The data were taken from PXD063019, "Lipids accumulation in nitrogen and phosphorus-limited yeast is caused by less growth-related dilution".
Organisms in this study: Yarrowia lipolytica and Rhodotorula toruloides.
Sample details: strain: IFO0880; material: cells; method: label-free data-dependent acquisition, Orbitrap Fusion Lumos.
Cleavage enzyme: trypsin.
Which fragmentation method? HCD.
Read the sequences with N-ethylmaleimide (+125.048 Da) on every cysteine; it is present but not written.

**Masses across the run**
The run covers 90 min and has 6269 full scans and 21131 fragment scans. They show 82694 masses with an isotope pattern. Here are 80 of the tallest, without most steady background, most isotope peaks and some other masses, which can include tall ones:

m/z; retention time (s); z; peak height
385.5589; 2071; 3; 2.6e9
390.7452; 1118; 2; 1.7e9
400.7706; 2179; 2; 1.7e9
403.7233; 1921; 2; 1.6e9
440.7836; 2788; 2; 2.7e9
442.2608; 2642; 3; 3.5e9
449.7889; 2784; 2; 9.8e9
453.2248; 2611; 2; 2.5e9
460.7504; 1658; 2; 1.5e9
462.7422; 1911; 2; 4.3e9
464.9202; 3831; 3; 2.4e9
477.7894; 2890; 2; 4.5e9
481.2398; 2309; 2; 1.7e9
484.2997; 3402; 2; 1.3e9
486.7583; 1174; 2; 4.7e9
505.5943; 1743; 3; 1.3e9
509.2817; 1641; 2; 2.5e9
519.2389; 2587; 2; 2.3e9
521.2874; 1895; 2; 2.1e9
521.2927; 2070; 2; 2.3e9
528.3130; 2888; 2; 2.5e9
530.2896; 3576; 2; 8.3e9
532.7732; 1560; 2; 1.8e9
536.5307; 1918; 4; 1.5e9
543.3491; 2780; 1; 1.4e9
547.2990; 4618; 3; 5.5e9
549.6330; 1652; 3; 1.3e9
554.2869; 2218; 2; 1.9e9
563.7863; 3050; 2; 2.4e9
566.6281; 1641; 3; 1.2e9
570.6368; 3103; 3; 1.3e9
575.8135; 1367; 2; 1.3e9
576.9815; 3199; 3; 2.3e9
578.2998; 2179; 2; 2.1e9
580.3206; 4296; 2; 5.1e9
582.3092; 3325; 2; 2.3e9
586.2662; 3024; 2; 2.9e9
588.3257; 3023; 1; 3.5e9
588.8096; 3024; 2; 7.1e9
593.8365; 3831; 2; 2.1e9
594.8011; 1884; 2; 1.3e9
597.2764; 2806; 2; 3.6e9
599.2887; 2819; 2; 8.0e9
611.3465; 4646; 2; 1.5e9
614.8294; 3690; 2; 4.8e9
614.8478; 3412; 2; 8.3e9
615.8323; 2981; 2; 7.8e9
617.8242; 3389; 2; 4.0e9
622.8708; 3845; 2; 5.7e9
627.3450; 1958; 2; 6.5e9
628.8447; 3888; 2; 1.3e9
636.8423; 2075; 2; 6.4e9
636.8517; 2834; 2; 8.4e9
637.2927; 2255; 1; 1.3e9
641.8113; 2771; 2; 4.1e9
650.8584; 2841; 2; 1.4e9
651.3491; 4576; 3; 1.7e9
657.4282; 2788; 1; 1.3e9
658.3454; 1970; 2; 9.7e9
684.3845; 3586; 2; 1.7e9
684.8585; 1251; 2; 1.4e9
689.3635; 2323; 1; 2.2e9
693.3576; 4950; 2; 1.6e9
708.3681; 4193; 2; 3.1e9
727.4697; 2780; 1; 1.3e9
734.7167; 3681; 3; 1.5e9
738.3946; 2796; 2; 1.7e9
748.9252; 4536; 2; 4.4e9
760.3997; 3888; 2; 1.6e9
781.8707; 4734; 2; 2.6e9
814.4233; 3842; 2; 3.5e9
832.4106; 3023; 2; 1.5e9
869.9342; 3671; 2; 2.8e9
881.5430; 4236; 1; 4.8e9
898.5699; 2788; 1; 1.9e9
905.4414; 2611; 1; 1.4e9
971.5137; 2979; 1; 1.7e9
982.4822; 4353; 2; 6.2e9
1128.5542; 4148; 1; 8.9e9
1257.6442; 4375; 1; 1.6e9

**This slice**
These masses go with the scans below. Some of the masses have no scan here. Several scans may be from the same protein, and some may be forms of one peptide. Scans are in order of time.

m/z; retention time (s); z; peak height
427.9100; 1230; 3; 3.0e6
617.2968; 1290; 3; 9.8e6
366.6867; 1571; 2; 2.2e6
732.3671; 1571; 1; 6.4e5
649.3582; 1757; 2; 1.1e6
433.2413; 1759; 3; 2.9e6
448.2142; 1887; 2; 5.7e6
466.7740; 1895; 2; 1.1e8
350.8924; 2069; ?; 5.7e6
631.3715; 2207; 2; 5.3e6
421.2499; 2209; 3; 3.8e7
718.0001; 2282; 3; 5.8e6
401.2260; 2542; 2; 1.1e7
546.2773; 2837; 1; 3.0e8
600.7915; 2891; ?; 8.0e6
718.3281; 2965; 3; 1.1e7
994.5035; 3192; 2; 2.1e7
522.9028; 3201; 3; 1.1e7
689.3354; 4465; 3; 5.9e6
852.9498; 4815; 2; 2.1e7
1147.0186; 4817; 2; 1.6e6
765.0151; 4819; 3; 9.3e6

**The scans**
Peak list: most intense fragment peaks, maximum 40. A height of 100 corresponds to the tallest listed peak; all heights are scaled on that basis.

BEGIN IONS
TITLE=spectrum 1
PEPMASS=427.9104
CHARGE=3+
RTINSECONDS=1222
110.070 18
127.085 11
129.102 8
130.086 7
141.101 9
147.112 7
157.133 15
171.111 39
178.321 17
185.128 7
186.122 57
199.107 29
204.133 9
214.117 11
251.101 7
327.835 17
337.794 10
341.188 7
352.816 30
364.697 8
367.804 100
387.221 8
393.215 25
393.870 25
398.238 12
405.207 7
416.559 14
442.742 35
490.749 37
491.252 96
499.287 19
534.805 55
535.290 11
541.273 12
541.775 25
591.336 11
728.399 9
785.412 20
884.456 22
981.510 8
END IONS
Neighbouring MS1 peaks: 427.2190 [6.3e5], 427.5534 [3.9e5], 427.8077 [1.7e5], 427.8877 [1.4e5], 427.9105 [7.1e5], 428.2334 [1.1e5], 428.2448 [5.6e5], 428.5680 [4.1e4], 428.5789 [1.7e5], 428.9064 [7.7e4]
Fragment ions: 110.070 H immonium; 129.102 y1-H2O; 130.086 y1-NH3; 147.112 y1; 186.122 a2; 204.133 y2; 214.117 b2; 341.188 y3; 364.697 y6²⁺; 393.215 y7²⁺; 398.238 b4; 442.742 y8²⁺; 499.287 y9²⁺; 534.805 y10²⁺; 591.336 y5; 728.399 y6; 785.412 y7
Candidates, best first:
1) NVAIVGHLHHGK 99%

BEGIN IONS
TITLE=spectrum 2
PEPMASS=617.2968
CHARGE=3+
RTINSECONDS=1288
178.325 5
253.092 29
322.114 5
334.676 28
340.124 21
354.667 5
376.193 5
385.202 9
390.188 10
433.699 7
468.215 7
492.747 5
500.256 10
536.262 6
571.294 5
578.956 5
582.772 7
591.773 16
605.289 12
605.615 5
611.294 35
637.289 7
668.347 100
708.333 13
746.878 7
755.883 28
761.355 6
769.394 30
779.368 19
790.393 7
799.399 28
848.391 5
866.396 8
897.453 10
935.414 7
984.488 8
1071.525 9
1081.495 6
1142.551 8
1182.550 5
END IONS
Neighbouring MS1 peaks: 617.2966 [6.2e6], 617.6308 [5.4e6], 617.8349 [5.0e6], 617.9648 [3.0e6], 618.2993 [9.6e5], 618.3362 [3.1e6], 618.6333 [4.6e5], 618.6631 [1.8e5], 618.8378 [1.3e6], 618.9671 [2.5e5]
Fragment ions: 253.092 b2; 322.114 b3-H2O; 334.676 y6²⁺; 340.124 b3; 354.667 b7²⁺; 376.193 y7-H2O²⁺; 385.202 y7²⁺; 390.188 b8²⁺; 433.699 b9²⁺; 468.215 b10-H2O²⁺; 492.747 y9²⁺; 500.256 y4; 536.262 y10²⁺; 571.294 y5; 578.956 y17³⁺; 582.772 b12-H2O²⁺; 591.773 b12²⁺; 611.294 precursor-H2O³⁺; 637.289 b6; 668.347 y6; 708.333 b7; 746.878 y15-H2O²⁺; 755.883 y15²⁺; 761.355 b8-H2O; 769.394 y7; 779.368 b8; 790.393 y16-H2O²⁺; 799.399 y16²⁺; 848.391 b9-H2O; 866.396 b9; 897.453 y8; 935.414 b10-H2O; 984.488 y9; 1071.525 y10; 1081.495 b11; 1142.551 y11; 1182.550 b12
Candidates, best first:
1) DHSPSLAASSQTPASHTR 99%

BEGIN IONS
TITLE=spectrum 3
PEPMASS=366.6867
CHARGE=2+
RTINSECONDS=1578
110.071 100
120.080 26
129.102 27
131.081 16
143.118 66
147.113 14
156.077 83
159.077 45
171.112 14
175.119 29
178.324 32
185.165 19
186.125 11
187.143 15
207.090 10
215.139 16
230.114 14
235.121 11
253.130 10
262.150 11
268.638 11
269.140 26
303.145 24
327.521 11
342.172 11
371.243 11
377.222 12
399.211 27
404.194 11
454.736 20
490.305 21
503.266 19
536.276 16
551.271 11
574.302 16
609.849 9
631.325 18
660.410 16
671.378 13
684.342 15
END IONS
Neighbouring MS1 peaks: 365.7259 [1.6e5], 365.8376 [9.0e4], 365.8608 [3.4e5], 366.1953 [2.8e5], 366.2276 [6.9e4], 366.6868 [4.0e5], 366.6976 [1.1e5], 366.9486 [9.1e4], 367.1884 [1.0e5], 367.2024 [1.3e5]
Fragment ions: 110.071 H immonium; 120.080 F immonium; 131.081 a2; 143.118 internal AV-CO; 156.077 y1; 159.077 b2; 171.112 internal AV; 230.114 b3; 303.145 y2; 404.194 y3; 503.266 y4; 574.302 y5; 631.325 y6
Candidates, best first:
1) TGAVTFH 99%

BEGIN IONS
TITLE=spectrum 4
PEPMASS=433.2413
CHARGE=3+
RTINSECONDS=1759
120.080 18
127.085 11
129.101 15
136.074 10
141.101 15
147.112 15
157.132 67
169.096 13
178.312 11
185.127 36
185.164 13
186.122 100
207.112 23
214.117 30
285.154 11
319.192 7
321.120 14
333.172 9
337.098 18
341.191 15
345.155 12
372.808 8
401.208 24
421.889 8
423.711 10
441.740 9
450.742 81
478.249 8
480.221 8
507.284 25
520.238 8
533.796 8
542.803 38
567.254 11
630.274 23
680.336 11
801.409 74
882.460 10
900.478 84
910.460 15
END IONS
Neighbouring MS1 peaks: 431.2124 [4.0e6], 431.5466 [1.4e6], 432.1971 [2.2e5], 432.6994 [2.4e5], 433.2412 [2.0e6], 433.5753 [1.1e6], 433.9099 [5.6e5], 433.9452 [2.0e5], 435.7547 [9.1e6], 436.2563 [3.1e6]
Against scan 1, this peptide measures about 15.99 Da heavier. Recurring here: scan 1's b2, y1 and y3. Moved by the same mass, divided by the ion's charge: scan 1's y7 to 801.409, y7²⁺ to 401.208, y8²⁺ to 450.742, y9²⁺ to 507.284, y10²⁺ to 542.803.
Fragment ions: 129.101 y1-H2O; 147.112 y1; 157.132 internal AI-CO; 185.127 internal AI; 186.122 a2; 214.117 b2; 285.154 b3; 341.191 y3; 401.208 y7²⁺; 450.742 y8²⁺; 478.249 y4; 507.284 y9²⁺; 542.803 y10²⁺; 801.409 y7; 900.478 y8
Candidates, best first:
1) NVAIVGH[+15.9949]LHHGK 65%

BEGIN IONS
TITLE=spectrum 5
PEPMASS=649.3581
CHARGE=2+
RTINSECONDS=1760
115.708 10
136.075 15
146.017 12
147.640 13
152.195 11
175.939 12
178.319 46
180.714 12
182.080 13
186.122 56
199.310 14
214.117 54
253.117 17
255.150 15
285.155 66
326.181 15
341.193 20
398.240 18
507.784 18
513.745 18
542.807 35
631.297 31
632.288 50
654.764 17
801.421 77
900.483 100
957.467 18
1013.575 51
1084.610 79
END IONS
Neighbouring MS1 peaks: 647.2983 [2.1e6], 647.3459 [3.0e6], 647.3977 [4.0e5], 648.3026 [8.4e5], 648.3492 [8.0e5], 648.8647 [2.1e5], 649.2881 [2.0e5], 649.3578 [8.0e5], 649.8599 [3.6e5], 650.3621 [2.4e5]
Fragment ions: 186.122 a2; 214.117 b2; 285.155 b3; 341.193 y3; 398.240 b4; 542.807 y10²⁺; 801.421 y7; 900.483 y8; 1013.575 y9; 1084.610 y10
Candidates, best first:
1) NVAIVGH[+15.9949]LHHGK 20%
2) NVAIVGHLH[+15.9949]HGK 20%
These differ only in where the modification sits.

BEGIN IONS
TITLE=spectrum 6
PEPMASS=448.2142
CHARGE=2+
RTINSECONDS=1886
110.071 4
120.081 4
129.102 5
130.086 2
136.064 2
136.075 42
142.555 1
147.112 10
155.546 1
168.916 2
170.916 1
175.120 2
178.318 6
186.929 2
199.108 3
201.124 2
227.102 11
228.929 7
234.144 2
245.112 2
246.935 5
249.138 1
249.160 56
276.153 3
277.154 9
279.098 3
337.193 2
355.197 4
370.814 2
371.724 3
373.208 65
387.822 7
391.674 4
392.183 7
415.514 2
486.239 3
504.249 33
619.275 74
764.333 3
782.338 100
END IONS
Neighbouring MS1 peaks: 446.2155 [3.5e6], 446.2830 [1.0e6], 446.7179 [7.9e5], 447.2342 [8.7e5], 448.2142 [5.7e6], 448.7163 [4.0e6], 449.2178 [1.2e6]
Fragment ions: 129.102 y1-H2O; 130.086 y1-NH3; 136.075 Y immonium; 147.112 y1; 199.108 internal PE-CO; 227.102 internal PE; 249.160 a2; 276.153 y2; 277.154 b2; 279.098 internal YD; 355.197 y3-H2O; 373.208 y3; 391.674 y6²⁺; 392.183 b3; 486.239 y4-H2O; 504.249 y4; 619.275 y5; 764.333 y6-H2O; 782.338 y6
Candidates, best first:
1) IYDMPEK 99%

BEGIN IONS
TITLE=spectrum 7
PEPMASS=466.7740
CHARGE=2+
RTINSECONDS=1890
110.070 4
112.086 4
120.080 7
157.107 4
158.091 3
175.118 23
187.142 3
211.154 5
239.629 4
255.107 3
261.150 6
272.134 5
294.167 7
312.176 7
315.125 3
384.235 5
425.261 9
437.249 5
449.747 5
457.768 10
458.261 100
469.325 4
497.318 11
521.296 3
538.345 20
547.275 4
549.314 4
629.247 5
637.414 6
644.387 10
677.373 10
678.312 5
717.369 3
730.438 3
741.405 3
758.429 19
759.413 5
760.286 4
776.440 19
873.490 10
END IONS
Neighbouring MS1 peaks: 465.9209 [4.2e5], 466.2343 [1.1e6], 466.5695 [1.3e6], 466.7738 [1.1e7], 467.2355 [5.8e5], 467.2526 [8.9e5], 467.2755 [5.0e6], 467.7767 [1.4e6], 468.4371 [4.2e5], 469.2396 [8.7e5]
Fragment ions: 112.086 R-NH3 immonium; 120.080 F immonium; 157.107 y1-H2O; 158.091 y1-NH3; 175.118 y1; 272.134 y2-NH3; 384.235 b3; 457.768 precursor-H2O²⁺; 458.261 precursor-NH3²⁺; 469.325 a4; 497.318 b4; 549.314 y4; 644.387 b5; 677.373 y5; 730.438 a6; 741.405 b6-NH3; 758.429 b6; 759.413 y6-NH3; 776.440 y6
Candidates, best first:
1) RVQLFNR 99%

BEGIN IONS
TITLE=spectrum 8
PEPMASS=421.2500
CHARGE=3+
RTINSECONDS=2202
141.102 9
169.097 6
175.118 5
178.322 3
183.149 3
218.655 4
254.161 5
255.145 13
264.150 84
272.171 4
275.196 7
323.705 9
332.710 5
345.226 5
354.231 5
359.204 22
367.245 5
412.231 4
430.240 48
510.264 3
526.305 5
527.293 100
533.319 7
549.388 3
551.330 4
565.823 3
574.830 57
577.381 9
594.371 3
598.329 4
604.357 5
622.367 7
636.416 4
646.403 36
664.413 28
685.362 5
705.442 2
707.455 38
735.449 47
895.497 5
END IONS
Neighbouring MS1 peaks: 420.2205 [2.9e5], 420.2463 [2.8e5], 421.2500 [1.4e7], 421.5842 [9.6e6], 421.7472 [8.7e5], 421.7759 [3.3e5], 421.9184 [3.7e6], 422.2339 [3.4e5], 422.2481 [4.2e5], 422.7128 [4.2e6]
Fragment ions: 141.102 internal AP-CO; 169.097 internal AP; 175.118 y1; 183.149 a2; 254.161 y2-H2O; 255.145 y2-NH3; 264.150 y5²⁺; 272.171 y2; 323.705 b6-H2O²⁺; 332.710 b6²⁺; 359.204 y3; 367.245 b3; 412.231 y4-H2O; 430.240 y4; 510.264 y5-NH3; 526.305 y10²⁺; 527.293 y5; 549.388 a5; 551.330 internal PRPLS; 565.823 y11-H2O²⁺; 574.830 y11²⁺; 577.381 b5; 598.329 y6; 622.367 internal PRPLSA; 636.416 a6; 646.403 b6-H2O; 664.413 b6; 685.362 y7; 707.455 a7; 735.449 b7; 895.497 y9
Candidates, best first:
1) LPRPLSAPASPR 99%

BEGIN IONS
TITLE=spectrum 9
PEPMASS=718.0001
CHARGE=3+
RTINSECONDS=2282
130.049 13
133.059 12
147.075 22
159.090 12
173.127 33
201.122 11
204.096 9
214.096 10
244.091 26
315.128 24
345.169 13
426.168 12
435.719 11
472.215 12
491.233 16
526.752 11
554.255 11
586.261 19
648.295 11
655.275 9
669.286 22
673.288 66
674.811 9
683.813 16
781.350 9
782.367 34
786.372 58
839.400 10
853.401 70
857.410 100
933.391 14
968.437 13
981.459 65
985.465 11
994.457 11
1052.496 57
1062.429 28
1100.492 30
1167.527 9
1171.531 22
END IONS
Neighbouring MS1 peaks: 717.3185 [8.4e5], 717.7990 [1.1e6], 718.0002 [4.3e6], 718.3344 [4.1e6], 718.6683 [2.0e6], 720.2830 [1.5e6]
Fragment ions: 130.049 y1-NH3; 147.075 y1; 173.127 a2; 201.122 b2; 244.091 internal DQ; 315.128 internal QAD; 472.215 y4; 491.233 b9²⁺; 526.752 b10²⁺; 554.255 b5; 586.261 y5; 648.295 b12²⁺; 655.275 y6-H2O; 669.286 b6; 673.288 y6; 674.811 b13-H2O²⁺; 683.813 b13²⁺; 782.367 b7; 786.372 y7; 839.400 y8-H2O; 853.401 b8; 857.410 y8; 968.437 y9-NH3; 981.459 b9; 985.465 y9; 994.457 b19-H2O²⁺; 1052.496 b10; 1100.492 y10; 1167.527 b11; 1171.531 y11
Candidates, best first:
1) SLSEHDLAQADQALSNHSTQ 99%

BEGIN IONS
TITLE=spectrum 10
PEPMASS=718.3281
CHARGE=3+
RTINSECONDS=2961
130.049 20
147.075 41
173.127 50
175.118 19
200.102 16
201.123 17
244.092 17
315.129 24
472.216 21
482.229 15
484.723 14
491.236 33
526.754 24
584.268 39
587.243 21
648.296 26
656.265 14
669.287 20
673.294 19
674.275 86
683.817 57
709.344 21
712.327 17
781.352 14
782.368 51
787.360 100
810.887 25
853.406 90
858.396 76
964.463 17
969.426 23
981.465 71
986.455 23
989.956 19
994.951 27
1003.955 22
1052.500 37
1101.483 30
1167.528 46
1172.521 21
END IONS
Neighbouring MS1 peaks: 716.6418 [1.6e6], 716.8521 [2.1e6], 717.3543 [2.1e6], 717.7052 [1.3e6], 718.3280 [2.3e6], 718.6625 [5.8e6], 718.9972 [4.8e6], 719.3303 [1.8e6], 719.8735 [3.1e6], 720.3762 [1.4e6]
Relative to scan 9, the neutral mass is about 0.98 Da heavier. Recurring here: that scan's b9²⁺, b10, b10²⁺, b11, b12²⁺, b13²⁺, y1 and y4. Moved by the same mass: that scan's y5 to 587.243, y6 to 674.275, y7 to 787.360, y8 to 858.396, y9 to 986.455.
Fragment ions: 130.049 y1-NH3; 147.075 y1; 173.127 a2; 200.102 internal AQ; 201.123 b2; 244.092 internal DQ; 315.129 internal QAD; 472.216 y4; 482.229 b9-H2O²⁺; 484.723 y9-H2O²⁺; 491.236 b9²⁺; 526.754 b10²⁺; 584.268 b11²⁺; 587.243 y5; 648.296 b12²⁺; 656.265 y6-H2O; 669.287 b6; 674.275 y6; 683.817 b13²⁺; 712.327 precursor-H2O³⁺; 782.368 b7; 787.360 y7; 853.406 b8; 858.396 y8; 969.426 y9-NH3; 981.465 b9; 986.455 y9; 994.951 b19-H2O²⁺; 1003.955 b19²⁺; 1052.500 b10; 1101.483 y10; 1167.528 b11; 1172.521 y11
Candidates, best first:
1) SLSEHDLAQADQALSN[+0.9840]HSTQ 98%

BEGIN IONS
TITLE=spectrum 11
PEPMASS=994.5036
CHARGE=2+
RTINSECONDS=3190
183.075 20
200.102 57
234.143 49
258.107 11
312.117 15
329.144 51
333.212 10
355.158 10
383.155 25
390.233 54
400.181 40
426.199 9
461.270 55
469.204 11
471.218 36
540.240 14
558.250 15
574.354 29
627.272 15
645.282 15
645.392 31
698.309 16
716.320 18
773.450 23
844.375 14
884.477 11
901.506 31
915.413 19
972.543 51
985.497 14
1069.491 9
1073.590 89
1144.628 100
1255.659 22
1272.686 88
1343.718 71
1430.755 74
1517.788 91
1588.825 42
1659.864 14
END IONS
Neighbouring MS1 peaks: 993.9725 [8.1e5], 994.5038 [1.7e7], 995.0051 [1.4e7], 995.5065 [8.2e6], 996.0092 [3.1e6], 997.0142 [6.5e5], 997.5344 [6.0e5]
Fragment ions: 183.075 b2-NH3; 200.102 b2; 234.143 y2; 258.107 internal QQ[+0.9840]; 312.117 b3-NH3; 329.144 b3; 333.212 y3; 383.155 b4-NH3; 390.233 y4; 400.181 b4; 461.270 y5; 471.218 b5; 540.240 b6-H2O; 558.250 b6; 574.354 y6; 627.272 b7-H2O; 645.282 b7; 645.392 y7; 698.309 b8-H2O; 716.320 b8; 773.450 y8; 844.375 b9; 884.477 y9-NH3; 901.506 y9; 915.413 b10; 972.543 y10; 985.497 precursor-H2O²⁺; 1069.491 b12-H2O; 1073.590 y11; 1144.628 y12; 1255.659 y13-NH3; 1272.686 y13; 1343.718 y14; 1430.755 y15; 1517.788 y16; 1588.825 y17; 1659.864 y18
Candidates, best first:
1) AQQ[+0.9840]AASSAQATAQQALAGVSK 95%

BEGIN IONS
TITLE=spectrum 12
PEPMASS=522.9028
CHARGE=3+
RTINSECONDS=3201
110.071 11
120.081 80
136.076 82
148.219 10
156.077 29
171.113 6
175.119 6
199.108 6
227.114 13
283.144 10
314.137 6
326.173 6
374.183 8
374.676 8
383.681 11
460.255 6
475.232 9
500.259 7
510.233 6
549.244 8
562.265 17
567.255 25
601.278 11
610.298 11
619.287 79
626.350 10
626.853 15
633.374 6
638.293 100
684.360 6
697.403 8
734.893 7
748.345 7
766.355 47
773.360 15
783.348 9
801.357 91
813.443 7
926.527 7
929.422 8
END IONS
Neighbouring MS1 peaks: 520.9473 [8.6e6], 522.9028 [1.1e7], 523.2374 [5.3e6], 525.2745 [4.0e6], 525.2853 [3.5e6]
Fragment ions: 110.071 H immonium; 120.081 F immonium; 136.076 Y immonium; 156.077 y1; 227.114 y2; 374.183 y3; 374.676 y7-H2O²⁺; 383.681 y7²⁺; 475.232 y4; 510.233 b5; 549.244 b6-H2O; 562.265 y5; 567.255 b6; 601.278 y6-H2O; 610.298 a7; 619.287 y6; 638.293 b7; 748.345 y7-H2O; 766.355 y7; 773.360 a8; 783.348 b8-H2O; 801.357 b8; 929.422 y8
Candidates, best first:
1) HGSIDGAYFGSTFAH 99%

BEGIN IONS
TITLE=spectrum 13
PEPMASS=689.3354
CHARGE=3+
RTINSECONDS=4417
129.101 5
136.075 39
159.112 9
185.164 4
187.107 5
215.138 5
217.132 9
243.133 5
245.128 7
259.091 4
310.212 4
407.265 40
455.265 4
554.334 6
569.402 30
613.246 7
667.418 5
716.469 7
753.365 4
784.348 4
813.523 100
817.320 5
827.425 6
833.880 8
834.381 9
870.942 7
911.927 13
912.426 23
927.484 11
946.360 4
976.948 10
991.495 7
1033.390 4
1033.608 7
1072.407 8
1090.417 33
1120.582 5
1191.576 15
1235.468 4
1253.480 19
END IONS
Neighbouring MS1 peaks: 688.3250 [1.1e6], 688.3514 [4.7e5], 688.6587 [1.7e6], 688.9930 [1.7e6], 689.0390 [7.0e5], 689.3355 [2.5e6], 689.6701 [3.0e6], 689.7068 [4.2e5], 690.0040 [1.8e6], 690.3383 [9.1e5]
Fragment ions: 129.101 y1-H2O; 136.075 Y immonium; 217.132 internal PF-CO; 245.128 internal PF; 259.091 internal EE; 310.212 internal PLV; 407.265 y7²⁺; 455.265 internal PFPL; 554.334 internal PFPLV; 569.402 y5; 667.418 internal PFPLVL; 716.469 y6; 813.523 y7; 817.320 b7; 946.360 b8; 1033.390 b9; 1033.608 y9; 1072.407 b10-H2O; 1090.417 b10; 1235.468 b11-H2O; 1253.480 b11
Candidates, best first:
1) GKDEEEEESGYPFPLVLK 90%

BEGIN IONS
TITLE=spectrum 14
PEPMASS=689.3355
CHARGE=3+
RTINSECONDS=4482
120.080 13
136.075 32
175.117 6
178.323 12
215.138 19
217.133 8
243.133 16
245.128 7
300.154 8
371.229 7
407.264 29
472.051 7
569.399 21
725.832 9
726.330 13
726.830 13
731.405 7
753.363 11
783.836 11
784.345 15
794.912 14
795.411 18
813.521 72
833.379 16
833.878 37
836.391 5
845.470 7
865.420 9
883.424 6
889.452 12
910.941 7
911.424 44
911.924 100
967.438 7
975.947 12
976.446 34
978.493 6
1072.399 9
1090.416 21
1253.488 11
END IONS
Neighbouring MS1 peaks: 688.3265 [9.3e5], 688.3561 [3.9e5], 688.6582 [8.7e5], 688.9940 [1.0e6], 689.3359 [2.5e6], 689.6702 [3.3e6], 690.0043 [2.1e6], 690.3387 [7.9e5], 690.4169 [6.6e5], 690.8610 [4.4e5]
Same precursor as scan 13. Shared peaks include that scan's b10, b11, y5, y7 and y7²⁺.
Fragment ions: 120.080 F immonium; 136.075 Y immonium; 407.264 y7²⁺; 569.399 y5; 813.521 y7; 883.424 y15²⁺; 1072.399 b10-H2O; 1090.416 b10; 1253.488 b11
Candidates, best first:
1) GKDEEEEESGYPFPLVLK 60%

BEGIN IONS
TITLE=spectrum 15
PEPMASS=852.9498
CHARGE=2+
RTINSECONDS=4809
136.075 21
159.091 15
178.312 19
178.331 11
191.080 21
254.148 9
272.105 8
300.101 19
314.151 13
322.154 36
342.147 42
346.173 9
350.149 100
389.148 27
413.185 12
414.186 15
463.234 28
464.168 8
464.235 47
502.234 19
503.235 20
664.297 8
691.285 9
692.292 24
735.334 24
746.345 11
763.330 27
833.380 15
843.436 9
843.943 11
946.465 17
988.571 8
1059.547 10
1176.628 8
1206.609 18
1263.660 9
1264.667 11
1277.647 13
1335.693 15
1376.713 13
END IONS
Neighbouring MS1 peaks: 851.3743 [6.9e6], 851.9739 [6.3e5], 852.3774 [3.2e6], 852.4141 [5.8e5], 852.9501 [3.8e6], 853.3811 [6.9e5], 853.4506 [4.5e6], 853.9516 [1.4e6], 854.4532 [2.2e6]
Fragment ions: 136.075 Y immonium; 746.345 y7; 833.380 y8; 843.943 precursor-H2O²⁺; 946.465 y9; 1059.547 y10; 1206.609 y11; 1277.647 y12; 1376.713 y13
Candidates, best first:
1) QTVVAFIISPAATHSY 90%

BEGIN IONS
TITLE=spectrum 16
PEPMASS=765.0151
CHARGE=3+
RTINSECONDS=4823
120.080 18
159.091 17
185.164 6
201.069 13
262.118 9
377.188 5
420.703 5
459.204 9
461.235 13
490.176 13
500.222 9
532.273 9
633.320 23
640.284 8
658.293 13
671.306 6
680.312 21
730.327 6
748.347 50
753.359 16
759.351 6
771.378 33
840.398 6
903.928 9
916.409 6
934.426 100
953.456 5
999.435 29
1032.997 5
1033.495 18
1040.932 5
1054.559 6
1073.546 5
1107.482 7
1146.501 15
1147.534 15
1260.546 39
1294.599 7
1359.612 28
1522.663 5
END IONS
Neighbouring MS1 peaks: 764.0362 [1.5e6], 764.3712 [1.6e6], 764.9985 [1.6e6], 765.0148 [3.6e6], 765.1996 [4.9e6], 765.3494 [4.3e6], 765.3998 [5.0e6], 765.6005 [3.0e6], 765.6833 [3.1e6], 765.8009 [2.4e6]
Fragment ions: 120.080 F immonium; 159.091 W immonium; 262.118 internal NF; 377.188 b7-H2O²⁺; 459.204 y8-NH3²⁺; 461.235 y4; 490.176 internal CFN; 500.222 b4; 532.273 y5; 633.320 y6; 640.284 b6-H2O; 658.293 b6; 671.306 b11-H2O²⁺; 680.312 b11²⁺; 748.347 y7; 771.378 b7; 916.409 y8-H2O; 934.426 y8; 999.435 b8; 1033.495 y9; 1146.501 b9; 1147.534 y10; 1260.546 b10; 1294.599 y11; 1359.612 b11; 1522.663 y12
Candidates, best first:
1) HTNFGTICFNVWDTAGQEK 99%

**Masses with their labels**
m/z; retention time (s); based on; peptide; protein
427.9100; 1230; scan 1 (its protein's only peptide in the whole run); NVAIVGHLHHGK; P-loop containing nucleoside triphosphate hydrolase protein (A0A0K3CR32) (rests on one peptide)
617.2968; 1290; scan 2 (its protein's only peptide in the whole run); DHSPSLAASSQTPASHTR; BHLH domain-containing protein (A0A0K3CMY2) (rests on one peptide)
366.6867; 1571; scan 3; TGAVTFH; GTP-binding nuclear protein (A0A061AIQ2)
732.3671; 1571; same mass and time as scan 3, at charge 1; TGAVTFH; GTP-binding nuclear protein (A0A061AIQ2)
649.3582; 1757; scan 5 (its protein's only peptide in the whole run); NVAIVGH[+15.9949]LHHGK (only a guess); P-loop containing nucleoside triphosphate hydrolase protein (A0A0K3CR32), if the peptide is right (rests on one peptide)
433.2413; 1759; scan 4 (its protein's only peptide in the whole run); NVAIVGH[+15.9949]LHHGK (uncertain); P-loop containing nucleoside triphosphate hydrolase protein (A0A0K3CR32), if the peptide is right (rests on one peptide)
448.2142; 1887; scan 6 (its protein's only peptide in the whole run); IYDMPEK; ERCC4 domain-containing protein (A0A0K3CQY3) (rests on one peptide)
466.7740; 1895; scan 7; RVQLFNR; Glycogen [starch] synthase (A0A2T0A2L6)
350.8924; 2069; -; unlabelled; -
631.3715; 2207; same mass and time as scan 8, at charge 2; LPRPLSAPASPR; Glycogen [starch] synthase (A0A2T0A2L6)
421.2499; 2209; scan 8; LPRPLSAPASPR; Glycogen [starch] synthase (A0A2T0A2L6)
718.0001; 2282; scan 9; SLSEHDLAQADQALSNHSTQ; Glycogen [starch] synthase (A0A2T0A2L6)
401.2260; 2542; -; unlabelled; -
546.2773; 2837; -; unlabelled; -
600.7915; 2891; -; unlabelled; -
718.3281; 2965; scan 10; SLSEHDLAQADQALSN[+0.9840]HSTQ; Glycogen [starch] synthase (A0A2T0A2L6)
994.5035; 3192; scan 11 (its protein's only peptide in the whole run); AQQ[+0.9840]AASSAQATAQQALAGVSK; F-type H+-transporting ATPase subunit g (A0A0K3C563) (rests on one peptide)
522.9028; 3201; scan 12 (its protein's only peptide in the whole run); HGSIDGAYFGSTFAH; Casein kinase II subunit beta (A0A061ALH8) (rests on one peptide)
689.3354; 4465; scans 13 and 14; GKDEEEEESGYPFPLVLK; Glycogen [starch] synthase (A0A2T0A2L6)
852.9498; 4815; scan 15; QTVVAFIISPAATHSY; Glycogen [starch] synthase (A0A2T0A2L6)
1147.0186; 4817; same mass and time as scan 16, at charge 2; HTNFGTICFNVWDTAGQEK; GTP-binding nuclear protein (A0A061AIQ2)
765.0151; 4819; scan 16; HTNFGTICFNVWDTAGQEK; GTP-binding nuclear protein (A0A061AIQ2)

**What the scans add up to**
- Scans 3 and 16: 2 peptides of GTP-binding nuclear protein (AAT19DRAFT_8534, A0A061AIQ2). These scans cover residues 53-71 and 133-139 of its 217 residues.
- Scans 7, 8, 9, 10, 13 and 15: 5 peptides of Glycogen [starch] synthase (AAT19DRAFT_9596, A0A2T0A2L6). These scans cover residues 359-374, 467-473, 640-651, 690-707 and 736-755 of its 755 residues. Scan 14 may belong here too.